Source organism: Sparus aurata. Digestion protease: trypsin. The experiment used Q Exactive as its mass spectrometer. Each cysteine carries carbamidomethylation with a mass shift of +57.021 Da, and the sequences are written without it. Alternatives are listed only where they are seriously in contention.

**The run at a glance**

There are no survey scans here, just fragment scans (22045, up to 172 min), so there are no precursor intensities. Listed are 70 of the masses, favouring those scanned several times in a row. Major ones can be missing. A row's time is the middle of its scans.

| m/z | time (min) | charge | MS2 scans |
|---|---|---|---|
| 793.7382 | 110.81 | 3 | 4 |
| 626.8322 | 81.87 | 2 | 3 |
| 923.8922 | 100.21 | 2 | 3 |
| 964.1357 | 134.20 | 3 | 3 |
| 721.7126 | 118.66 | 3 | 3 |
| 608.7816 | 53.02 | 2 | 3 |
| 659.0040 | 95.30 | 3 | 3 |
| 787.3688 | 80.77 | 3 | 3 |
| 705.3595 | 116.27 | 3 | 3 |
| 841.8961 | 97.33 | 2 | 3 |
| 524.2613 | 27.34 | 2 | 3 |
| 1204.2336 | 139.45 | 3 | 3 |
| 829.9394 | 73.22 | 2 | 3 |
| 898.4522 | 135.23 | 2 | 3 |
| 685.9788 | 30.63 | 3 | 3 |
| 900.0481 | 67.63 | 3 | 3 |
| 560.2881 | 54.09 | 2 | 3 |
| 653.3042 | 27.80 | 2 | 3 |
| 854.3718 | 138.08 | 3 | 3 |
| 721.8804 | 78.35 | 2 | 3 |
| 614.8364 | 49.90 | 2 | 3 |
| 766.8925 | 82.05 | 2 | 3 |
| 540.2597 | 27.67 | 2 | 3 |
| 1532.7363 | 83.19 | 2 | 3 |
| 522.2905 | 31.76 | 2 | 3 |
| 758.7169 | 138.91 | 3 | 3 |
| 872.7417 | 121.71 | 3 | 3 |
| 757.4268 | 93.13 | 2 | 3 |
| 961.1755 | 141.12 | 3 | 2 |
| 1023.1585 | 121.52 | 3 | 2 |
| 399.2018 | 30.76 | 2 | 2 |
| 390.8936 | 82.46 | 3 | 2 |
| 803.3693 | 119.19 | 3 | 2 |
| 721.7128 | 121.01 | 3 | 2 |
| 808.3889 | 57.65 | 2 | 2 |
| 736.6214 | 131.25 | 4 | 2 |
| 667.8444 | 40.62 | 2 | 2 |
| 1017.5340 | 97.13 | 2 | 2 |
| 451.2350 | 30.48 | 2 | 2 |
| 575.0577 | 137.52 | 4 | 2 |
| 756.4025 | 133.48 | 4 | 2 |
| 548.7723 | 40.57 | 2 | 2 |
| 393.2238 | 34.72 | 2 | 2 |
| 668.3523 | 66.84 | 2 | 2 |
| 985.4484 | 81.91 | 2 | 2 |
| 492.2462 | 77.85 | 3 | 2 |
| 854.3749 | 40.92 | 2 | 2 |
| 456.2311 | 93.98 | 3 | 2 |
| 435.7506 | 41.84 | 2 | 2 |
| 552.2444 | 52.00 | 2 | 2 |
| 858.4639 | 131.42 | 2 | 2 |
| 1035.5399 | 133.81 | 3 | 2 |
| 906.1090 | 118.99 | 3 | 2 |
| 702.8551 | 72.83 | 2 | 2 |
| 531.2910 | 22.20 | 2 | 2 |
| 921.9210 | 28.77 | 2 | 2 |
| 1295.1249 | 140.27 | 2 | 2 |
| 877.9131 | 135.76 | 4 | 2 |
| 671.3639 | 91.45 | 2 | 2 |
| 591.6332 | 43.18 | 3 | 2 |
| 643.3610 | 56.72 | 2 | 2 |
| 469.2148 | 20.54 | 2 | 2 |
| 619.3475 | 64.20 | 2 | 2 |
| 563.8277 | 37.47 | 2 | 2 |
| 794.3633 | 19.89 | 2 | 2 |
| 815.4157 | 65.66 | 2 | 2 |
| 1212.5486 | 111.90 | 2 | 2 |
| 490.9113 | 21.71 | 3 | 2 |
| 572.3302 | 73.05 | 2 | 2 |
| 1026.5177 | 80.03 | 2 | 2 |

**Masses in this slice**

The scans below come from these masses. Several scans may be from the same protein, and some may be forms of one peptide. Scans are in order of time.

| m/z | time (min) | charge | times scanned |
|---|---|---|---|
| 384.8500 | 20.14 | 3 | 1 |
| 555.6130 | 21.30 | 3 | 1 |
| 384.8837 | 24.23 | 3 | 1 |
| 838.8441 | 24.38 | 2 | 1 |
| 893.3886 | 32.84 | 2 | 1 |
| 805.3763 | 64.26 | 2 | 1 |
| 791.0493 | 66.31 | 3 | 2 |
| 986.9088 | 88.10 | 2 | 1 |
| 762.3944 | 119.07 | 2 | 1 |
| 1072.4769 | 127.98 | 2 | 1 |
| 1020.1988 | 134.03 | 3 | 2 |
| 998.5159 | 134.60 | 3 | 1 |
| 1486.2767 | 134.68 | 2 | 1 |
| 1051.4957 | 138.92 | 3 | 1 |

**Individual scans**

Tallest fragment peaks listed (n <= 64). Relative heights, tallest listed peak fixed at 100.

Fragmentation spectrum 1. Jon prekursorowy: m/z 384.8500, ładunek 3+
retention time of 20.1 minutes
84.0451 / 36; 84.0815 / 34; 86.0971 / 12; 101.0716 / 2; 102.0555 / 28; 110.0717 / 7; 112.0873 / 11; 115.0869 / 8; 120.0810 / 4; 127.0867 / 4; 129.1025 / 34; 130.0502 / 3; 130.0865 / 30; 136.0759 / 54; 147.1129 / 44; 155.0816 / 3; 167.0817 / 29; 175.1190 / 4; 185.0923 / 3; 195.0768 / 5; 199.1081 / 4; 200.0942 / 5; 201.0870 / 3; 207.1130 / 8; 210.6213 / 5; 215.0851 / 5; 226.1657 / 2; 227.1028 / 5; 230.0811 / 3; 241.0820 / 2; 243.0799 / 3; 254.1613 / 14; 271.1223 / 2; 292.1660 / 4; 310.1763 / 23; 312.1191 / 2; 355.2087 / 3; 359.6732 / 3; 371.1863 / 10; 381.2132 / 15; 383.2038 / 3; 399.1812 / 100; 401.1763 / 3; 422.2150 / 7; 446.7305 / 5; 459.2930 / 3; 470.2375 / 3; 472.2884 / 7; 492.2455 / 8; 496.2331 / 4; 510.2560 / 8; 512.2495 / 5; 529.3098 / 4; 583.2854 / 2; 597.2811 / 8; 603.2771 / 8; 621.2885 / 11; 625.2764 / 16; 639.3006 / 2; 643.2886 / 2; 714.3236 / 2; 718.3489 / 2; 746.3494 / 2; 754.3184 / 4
Peak assignments: y1 +K 147.1129, y2 +Y 310.1763, y3 +A 381.2132, y4 +E 510.2560, y5 +E 639.3006, y7 2+ +RP 446.7305, y8 2+ +M 512.2495, b5 643.2886, y1-H2O 129.1025, y1-NH3 130.0865, y2-H2O 292.1660, y4-H2O 492.2455, y5-H2O 621.2885, y6-H2O 2+ 359.6732, b2-H2O 243.0799, b3-H2O 399.1812, b3-H2O 2+ 200.0942, b4-H2O 496.2331, b5-H2O 625.2764, b6-H2O 754.3184, a1 102.0555, int(PE-CO) 199.1081, int(EA) 201.0870, int(RP-CO) 226.1657, int(PE) 227.1028, int(RP) 254.1613, int(RPE) 383.2038, imm(E-H2O) 84.0451, imm(K-NH3) 84.0815, imm(R-NH3) 112.0873, imm(Y) 136.0759
Best match: EMRPEEAYK
How sure: high, 99%
From: Periplakin (PPL, A0A671V0I1)

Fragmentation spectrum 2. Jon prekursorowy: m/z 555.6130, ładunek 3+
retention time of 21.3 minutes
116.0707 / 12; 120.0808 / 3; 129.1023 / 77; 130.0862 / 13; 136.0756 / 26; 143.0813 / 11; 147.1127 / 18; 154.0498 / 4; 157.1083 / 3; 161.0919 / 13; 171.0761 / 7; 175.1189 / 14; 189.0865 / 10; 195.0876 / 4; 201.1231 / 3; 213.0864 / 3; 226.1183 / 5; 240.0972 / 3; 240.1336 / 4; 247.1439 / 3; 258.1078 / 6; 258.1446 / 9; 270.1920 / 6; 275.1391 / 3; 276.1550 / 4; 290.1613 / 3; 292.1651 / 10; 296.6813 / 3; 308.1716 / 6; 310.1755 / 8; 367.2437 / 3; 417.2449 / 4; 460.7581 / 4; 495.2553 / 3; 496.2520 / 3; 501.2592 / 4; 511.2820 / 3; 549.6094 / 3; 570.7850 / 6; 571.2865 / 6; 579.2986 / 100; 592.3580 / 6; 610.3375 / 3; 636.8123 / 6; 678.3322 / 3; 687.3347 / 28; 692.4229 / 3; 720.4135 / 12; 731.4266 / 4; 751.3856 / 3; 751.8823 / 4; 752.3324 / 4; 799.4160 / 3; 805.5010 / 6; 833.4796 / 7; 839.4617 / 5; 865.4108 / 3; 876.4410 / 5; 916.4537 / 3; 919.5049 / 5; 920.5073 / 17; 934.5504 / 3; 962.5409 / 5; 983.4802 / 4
Peak assignments: y1 +R 175.1189, y3 +LE 417.2449, y9 2+ 579.2986, y10 2+ +D 636.8123, y11 2+ +T 687.3347, y12 2+ +K 751.3856, y12 3+ 501.2592, b2 +YK 292.1651, y1-H2O 157.1083, y9-NH3 2+ 570.7850, y11-H2O 2+ 678.3322, b2-NH3 275.1391, parent-H2O 3+ 549.6094, imm(Y) 136.0756, y9-NH3 2+ iso1 571.2865, y12 2+ iso1 751.8823
Best match: YKTDPQTERELER
How sure: high, 99%
From: Periplakin (PPL, A0A671V0I1)

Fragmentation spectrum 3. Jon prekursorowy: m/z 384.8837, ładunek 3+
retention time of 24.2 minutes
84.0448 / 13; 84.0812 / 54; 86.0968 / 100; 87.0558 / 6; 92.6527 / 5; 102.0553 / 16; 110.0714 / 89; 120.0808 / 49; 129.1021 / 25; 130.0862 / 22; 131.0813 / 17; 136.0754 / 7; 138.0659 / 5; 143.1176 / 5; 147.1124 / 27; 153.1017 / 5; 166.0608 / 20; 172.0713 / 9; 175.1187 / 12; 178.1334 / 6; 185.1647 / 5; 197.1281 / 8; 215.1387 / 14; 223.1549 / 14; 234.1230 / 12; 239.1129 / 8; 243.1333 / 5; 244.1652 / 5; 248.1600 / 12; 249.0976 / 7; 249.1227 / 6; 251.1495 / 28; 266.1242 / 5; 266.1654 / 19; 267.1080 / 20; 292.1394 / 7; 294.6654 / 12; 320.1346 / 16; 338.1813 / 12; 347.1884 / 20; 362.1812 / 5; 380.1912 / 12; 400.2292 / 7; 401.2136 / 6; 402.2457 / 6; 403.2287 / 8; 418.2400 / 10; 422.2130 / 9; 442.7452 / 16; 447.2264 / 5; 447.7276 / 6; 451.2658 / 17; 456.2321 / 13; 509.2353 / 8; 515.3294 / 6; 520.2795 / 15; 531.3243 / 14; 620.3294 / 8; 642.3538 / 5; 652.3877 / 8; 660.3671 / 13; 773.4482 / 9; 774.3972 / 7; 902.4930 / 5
Peak assignments: y1 +K 147.1124, y3 +RD 418.2400, y4 +I 531.3243, y4 2+ 266.1654, y5 +E 660.3671, y6 +L 773.4482, y7 +E 902.4930, y8 2+ +H 520.2795, y8 3+ 347.1884, b2 +LH 251.1495, b3 +E 380.1912, y1-H2O 129.1021, y1-NH3 130.0862, y3-H2O 400.2292, y3-NH3 401.2136, y5-H2O 642.3538, y7-H2O 2+ 442.7452, b3-H2O 362.1812, a2 223.1549, int(EL-CO) 215.1387, int(HE-CO) 239.1129, int(EL) 243.1333, int(HE-H2O) 249.0976, int(HE) 267.1080, int(HELE) 509.2353, imm(E-H2O) 84.0448, imm(K-NH3) 84.0812, imm(L/I) 86.0968, imm(E) 102.0553, imm(H) 110.0714
Best match: LHELEIRDK
How sure: high, 99%
From: Periplakin (PPL, A0A671V0I1)

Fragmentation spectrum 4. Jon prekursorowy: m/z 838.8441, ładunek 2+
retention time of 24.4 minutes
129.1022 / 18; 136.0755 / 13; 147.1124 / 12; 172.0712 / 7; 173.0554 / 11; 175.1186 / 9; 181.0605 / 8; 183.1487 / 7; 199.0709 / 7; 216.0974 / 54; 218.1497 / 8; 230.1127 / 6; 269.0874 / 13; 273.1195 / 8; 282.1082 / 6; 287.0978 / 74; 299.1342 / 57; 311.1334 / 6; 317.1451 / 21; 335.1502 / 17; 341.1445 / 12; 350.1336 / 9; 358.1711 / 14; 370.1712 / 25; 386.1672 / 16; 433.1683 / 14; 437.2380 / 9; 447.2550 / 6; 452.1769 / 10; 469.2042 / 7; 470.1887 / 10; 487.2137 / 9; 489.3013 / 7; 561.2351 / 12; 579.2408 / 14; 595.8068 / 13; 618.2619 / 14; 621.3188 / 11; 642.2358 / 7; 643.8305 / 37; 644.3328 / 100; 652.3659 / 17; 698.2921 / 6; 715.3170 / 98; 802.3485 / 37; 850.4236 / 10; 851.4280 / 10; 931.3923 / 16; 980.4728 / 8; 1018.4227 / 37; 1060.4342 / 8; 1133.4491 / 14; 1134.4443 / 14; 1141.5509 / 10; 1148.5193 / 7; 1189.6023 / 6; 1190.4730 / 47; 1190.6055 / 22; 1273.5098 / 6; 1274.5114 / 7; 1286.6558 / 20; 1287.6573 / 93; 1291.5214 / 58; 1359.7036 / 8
Peak assignments: y1 +R 175.1186, y2 +C 335.1502, y5 +GPE 618.2619, y6 +P 715.3170, y7 +S 802.3485, y8 +E 931.3923, y9 +S 1018.4227, y10 +D 1133.4491, y11 +G 1190.4730, y12 +T 1291.5214, b2 +DG 173.0554, b3 +N 287.0978, b4 +V 386.1672, b5 +T 487.2137, y6-NH3 698.2921, y12-H2O 1273.5098, b3-H2O 269.0874, b5-H2O 469.2042, b5-NH3 470.1887, b7-NH3 642.2358, a4 358.1711, int(GN) 172.0712, y10 iso1 1134.4443, y12-H2O iso1 1274.5114
Best match: DGNVTGDSESPGPECR
How sure: high, 99%
From: Fascin (FSCN1, A0A671WDE7)

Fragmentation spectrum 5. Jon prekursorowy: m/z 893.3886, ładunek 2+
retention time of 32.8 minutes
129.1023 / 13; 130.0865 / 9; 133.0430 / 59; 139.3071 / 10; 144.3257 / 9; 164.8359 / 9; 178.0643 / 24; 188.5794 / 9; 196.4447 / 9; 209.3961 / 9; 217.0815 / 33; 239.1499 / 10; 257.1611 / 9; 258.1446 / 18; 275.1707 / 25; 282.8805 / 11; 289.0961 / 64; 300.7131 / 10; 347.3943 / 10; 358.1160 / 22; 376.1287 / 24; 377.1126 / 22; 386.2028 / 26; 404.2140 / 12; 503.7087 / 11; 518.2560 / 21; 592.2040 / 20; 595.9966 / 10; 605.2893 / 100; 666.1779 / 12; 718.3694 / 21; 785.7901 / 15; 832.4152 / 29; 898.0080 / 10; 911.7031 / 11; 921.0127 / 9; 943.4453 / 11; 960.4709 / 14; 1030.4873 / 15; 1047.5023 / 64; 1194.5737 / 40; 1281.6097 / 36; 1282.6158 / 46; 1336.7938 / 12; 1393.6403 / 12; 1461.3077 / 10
Peak assignments: y2 +QK 275.1707, y3 +E 404.2140, y4 +N 518.2560, y5 +S 605.2893, y6 +I 718.3694, y7 +N 832.4152, y8 +Q 960.4709, y9 +S 1047.5023, y10 +F 1194.5737, y11 +S 1281.6097, b2 +SE 217.0815, b3 +C 377.1126, b5 +QS 592.2040, y1-H2O 129.1023, y1-NH3 130.0865, y2-H2O 257.1611, y2-NH3 258.1446, y3-H2O 386.2028, y8-NH3 943.4453, y9-NH3 1030.4873, int(CQ) 289.0961, int(CQS-H2O) 358.1160, int(CQS) 376.1287, imm(C(cam)) 133.0430, y11 iso1 1282.6158
Best match: SECQSFSQNISNEQK
How sure: high, 99%
From: Periplakin (PPL, A0A671V0I1)

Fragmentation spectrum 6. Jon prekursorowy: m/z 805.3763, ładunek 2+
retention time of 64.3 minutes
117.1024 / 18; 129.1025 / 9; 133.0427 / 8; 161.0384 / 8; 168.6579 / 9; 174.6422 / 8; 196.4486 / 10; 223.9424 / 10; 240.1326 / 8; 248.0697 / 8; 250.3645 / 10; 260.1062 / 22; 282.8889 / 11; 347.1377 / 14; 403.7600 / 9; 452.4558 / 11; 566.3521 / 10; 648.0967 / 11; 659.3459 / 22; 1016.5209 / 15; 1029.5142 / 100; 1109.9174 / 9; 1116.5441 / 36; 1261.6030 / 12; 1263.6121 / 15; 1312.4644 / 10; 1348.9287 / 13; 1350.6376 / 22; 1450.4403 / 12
Peak assignments: y5 659.3459, y8 +PCI 1029.5142, y9 +S 1116.5441, y10 +F 1263.6121, y11 +S 1350.6376, b2 +VC 260.1062, b3 +S 347.1377, int(CS) 248.0697, imm(C(cam)) 133.0427
Best match: VCSFSPCIEQVQR
How sure: fairly high, 90%
From: tRNA (adenine(58)-N(1))-methyltransferase catalytic subunit TRMT61A (TRMT61A, A0A671XBG7)

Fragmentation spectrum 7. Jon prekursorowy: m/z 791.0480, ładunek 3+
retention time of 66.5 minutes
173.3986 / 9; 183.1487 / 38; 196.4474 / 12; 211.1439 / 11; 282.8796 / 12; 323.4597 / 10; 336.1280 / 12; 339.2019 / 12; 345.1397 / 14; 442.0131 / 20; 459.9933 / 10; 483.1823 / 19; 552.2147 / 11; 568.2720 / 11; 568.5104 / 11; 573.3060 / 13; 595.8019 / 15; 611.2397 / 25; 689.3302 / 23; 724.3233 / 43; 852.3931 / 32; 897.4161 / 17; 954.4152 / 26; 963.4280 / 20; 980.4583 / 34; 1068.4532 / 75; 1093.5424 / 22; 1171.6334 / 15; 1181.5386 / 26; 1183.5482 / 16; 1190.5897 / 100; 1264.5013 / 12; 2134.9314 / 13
Peak assignments: y6 689.3302, y7 +Y 852.3931, y8 +Q 980.4583, y9 +I 1093.5424, y10 +P 1190.5897, y10 2+ 595.8019, b4 483.1823, b5 +Q 611.2397, b6 +L 724.3233, b8 +TE 954.4152, b9 +N 1068.4532, b10 +I 1181.5386, y8-NH3 963.4280, b3-H2O 336.1280, int(IP-CO) 183.1487, int(IP) 211.1439, int(PIQ) 339.2019, int(TEN) 345.1397
Best match: SEHEQLTENIPIQYNSGHFK
How sure: high, 99%
From: glutamine--fructose-6-phosphate transaminase (isomerizing) (GFPT2, A0A671WFI5)

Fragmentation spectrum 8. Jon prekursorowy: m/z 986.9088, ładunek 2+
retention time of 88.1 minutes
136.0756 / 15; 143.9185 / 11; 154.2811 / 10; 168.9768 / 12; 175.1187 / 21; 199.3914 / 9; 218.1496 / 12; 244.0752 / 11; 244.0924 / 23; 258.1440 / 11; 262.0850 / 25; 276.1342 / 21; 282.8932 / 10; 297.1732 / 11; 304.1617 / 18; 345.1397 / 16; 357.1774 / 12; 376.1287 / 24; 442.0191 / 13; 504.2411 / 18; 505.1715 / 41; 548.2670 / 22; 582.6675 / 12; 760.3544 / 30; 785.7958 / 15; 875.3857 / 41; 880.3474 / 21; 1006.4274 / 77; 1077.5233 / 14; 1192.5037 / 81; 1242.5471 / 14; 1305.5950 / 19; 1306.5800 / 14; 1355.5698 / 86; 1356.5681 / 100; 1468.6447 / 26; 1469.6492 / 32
Peak assignments: y1 +R 175.1187, y2 +E 304.1617, y4 +AE 504.2411, y6 +QQ 760.3544, y7 +D 875.3857, y8 +M 1006.4274, y9 +W 1192.5037, y10 +Y 1355.5698, y11 +L 1468.6447, b2 +CT 262.0850, b3 +N 376.1287, b4 +E 505.1715, b2-H2O 244.0752, int(NE) 244.0924, int(TNE) 345.1397, int(NEL) 357.1774, imm(Y) 136.0756, y10 iso1 1356.5681, y11 iso1 1469.6492
Best match: CTNELYWMDQQAEER
How sure: high, 99%
From: Periplakin (PPL, A0A671V0I1)

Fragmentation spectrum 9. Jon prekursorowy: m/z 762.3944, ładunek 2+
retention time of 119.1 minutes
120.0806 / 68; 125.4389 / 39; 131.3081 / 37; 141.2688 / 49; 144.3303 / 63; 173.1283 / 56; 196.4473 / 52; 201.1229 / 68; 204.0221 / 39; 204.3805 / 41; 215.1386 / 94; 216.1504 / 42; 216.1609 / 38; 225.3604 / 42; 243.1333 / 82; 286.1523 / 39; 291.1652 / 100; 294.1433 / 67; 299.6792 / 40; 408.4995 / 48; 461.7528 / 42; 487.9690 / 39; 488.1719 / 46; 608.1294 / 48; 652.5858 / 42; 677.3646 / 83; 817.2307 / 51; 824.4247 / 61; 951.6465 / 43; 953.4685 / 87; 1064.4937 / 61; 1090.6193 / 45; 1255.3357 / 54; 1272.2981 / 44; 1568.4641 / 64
Peak assignments: y3 +SGK 291.1652, y7 677.3646, y8 +F 824.4247, y9 +E 953.4685, b2 +EI 243.1333, y10-NH3 1064.4937, a2 215.1386, imm(F) 120.0806
Best match: EISIQEFGVMVSGK
How sure: fairly high, 90%
From: Periplakin (PPL, A0A671V0I1)

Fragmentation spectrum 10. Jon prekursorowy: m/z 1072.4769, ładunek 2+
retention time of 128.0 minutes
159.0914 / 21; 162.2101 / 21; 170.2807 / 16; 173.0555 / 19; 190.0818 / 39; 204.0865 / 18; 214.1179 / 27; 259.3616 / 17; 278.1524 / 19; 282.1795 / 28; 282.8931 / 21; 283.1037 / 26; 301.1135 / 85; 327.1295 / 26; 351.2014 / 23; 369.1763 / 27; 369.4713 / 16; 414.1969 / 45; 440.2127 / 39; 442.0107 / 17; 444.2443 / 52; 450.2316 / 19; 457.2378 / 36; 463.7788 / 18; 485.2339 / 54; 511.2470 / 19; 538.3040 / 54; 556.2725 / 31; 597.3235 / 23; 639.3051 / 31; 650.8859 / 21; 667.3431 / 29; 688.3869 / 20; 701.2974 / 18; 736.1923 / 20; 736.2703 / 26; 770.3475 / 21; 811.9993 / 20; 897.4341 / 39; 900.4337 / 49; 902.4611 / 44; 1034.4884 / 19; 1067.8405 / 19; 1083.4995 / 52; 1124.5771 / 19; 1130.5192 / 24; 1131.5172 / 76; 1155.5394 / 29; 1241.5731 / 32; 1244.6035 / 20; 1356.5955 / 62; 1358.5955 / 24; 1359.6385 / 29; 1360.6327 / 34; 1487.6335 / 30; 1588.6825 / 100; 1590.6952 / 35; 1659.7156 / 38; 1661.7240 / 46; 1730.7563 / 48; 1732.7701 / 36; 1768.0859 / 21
Peak assignments: y2 +MK 278.1524, y4 +FI 538.3040, y5 +E 667.3431, y7 +TE 897.4341, y9 +GE 1083.4995, y11 +SA 1241.5731, y12 +D 1356.5955, y13 +M 1487.6335, y14 +T 1588.6825, y15 +A 1659.7156, y16 +A 1730.7563, b2 +N[Deamidated]G 173.0555, b3 +Q 301.1135, b4 +L 414.1969, b5 +A 485.2339, b6 +A 556.2725, b3-H2O 283.1037, b7-H2O 639.3051, b8-H2O 770.3475, a5 457.2378
Best match: N[Deamidated]GQLAATMDSAGETEEFIMK
How sure: fairly high, 95%
From: Fascin (FSCN1, A0A671WDE7)

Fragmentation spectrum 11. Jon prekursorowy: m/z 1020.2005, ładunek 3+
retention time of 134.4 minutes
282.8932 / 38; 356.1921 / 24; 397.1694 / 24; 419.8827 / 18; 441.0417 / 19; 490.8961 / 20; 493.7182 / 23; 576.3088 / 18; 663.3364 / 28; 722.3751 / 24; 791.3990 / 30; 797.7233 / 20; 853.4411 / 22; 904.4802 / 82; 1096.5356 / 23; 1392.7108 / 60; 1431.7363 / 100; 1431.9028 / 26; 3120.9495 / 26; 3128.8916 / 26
Peak assignments: y5 576.3088, y6 +S 663.3364, y7 +Q 791.3990, y8 +I 904.4802, y13 1431.7363, b3 +LQN 356.1921
Best match: LQNLEFAQSLLNQQPDTTIIQSTNVRS
How sure: low, 60%
From: Periplakin (PPL, A0A671V0I1), if the peptide is right

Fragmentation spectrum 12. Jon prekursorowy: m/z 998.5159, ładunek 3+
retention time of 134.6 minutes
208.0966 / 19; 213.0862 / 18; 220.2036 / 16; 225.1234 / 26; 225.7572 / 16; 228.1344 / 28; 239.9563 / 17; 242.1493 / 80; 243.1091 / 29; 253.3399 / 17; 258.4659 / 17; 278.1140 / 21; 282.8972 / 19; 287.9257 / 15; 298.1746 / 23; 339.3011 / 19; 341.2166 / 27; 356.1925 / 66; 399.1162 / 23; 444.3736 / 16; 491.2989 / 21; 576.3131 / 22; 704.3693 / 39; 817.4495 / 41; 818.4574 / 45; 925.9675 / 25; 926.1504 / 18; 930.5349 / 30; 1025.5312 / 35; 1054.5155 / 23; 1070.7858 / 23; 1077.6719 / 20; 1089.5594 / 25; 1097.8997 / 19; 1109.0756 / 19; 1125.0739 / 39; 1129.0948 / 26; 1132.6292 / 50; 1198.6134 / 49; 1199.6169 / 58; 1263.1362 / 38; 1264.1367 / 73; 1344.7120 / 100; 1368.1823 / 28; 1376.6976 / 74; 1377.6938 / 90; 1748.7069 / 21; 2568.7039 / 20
Peak assignments: y5 576.3131, y6 +Q 704.3693, y7 +I 817.4495, y8 +I 930.5349, y10 +TT 1132.6292, y18 2+ 1025.5312, y19 2+ +Q 1089.5594, y20 2+ +A 1125.0739, y21 2+ +F 1198.6134, y22 2+ +E 1263.1362, y24 2+ +NL 1376.6976, b2 +LQ 242.1493, b3 +N 356.1925, y24-NH3 2+ 1368.1823, b2-NH3 225.1234, int(NL) 228.1344, int(QN) 243.1091, int(LLN) 341.2166
Best match: LQNLEFAQSLLNQQPDTTIIQSTNVR + a sodium ion in place of a proton (+21.982 Da) (site open)
How sure: low, 40%
From: Periplakin (PPL, A0A671V0I1), if the peptide is right

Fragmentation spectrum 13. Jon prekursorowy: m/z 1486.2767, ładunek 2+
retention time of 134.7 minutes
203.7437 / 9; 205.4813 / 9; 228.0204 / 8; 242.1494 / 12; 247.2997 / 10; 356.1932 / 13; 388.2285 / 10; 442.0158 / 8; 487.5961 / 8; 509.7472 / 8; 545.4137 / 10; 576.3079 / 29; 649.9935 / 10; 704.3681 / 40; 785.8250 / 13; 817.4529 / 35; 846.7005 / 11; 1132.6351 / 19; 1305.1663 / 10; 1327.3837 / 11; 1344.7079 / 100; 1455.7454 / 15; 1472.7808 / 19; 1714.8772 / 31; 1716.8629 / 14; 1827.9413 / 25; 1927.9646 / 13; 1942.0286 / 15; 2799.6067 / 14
Peak assignments: y3 +NVR 388.2285, y5 +ST 576.3079, y6 +Q 704.3681, y7 +I 817.4529, y10 +TTI 1132.6351, y12 +PD 1344.7079, y13 +Q 1472.7808, y15 +NQ 1714.8772, y16 +L 1827.9413, b2 +LQ 242.1494, b3 +N 356.1932, y13-NH3 1455.7454
Best match: LQNLEFAQSLLNQQPDTTIIQSTNVR
How sure: fairly high, 90%
From: Periplakin (PPL, A0A671V0I1)

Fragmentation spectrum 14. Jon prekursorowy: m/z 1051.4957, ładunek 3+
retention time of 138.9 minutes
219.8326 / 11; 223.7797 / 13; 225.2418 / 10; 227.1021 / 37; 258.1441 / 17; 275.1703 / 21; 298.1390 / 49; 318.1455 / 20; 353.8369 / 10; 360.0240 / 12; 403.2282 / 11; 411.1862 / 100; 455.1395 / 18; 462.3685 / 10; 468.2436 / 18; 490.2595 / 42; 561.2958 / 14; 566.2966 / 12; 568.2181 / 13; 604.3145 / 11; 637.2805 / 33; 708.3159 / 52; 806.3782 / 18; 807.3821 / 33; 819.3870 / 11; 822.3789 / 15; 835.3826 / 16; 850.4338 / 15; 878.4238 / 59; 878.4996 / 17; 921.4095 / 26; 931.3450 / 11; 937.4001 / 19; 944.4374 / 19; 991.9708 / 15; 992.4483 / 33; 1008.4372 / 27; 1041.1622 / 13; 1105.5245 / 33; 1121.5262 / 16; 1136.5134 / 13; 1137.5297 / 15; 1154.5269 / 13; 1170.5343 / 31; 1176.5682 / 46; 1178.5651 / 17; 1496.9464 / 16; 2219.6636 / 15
Peak assignments: y2 +QK 275.1703, y3 +Q 403.2282, y4 +S 490.2595, y5 +A 561.2958, y7 +NM 806.3782, y8 +D 921.4095, y9 +A 992.4483, y10 +I 1105.5245, y11 +A 1176.5682, y19 2+ 991.9708, b10 1170.5343, y2-NH3 258.1441, b3-H2O 318.1455, int(PEA) 298.1390, int(PPTD) 411.1862, int(CFM[Oxidation]) 455.1395, int(PEAVA) 468.2436, int(PPTDPE) 637.2805
Best match: YTAPAVCFM[Oxidation]IPPTDPEAVAIADNMASQQK
How sure: fairly high, 90%
From: Periplakin (PPL, A0A671V0I1)

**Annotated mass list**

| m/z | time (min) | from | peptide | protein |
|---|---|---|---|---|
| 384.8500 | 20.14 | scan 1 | EMRPEEAYK | PPL |
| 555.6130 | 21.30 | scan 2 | YKTDPQTERELER | PPL |
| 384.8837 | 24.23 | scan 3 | LHELEIRDK | PPL |
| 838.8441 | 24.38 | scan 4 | DGNVTGDSESPGPECR | FSCN1 |
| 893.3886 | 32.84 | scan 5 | SECQSFSQNISNEQK | PPL |
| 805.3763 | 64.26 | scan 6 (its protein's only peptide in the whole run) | VCSFSPCIEQVQR | TRMT61A (rests on one peptide) |
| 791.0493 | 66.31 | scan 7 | SEHEQLTENIPIQYNSGHFK | GFPT2 |
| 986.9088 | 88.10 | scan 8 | CTNELYWMDQQAEER | PPL |
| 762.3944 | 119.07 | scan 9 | EISIQEFGVMVSGK | PPL |
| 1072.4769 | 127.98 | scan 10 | N[Deamidated]GQLAATMDSAGETEEFIMK | FSCN1 |
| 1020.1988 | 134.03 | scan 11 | LQNLEFAQSLLNQQPDTTIIQSTNVRS (uncertain) | PPL, if the peptide is right |
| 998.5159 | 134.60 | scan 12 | LQNLEFAQSLLNQQPDTTIIQSTNVR + a sodium ion in place of a proton (+21.982 Da) (site open) (only a guess) | PPL, if the peptide is right |
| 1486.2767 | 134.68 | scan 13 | LQNLEFAQSLLNQQPDTTIIQSTNVR | PPL |
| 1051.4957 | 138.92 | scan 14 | YTAPAVCFM[Oxidation]IPPTDPEAVAIADNMASQQK | PPL |

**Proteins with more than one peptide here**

- Scans 1, 2, 3, 5, 8, 9, 13 and 14: 8 peptides of Periplakin (PPL, A0A671V0I1). These scans cover residues 218-232, 439-467, 857-882, 1239-1251, 1367-1381, 1428-1436, 1670-1678 and 1744-1757 of its 1758 residues. Scans 11 and 12 may belong here too.
- Scans 4 and 10: 2 peptides of Fascin (FSCN1, A0A671WDE7). These scans cover residues 78-93 and 362-381 of its 497 residues.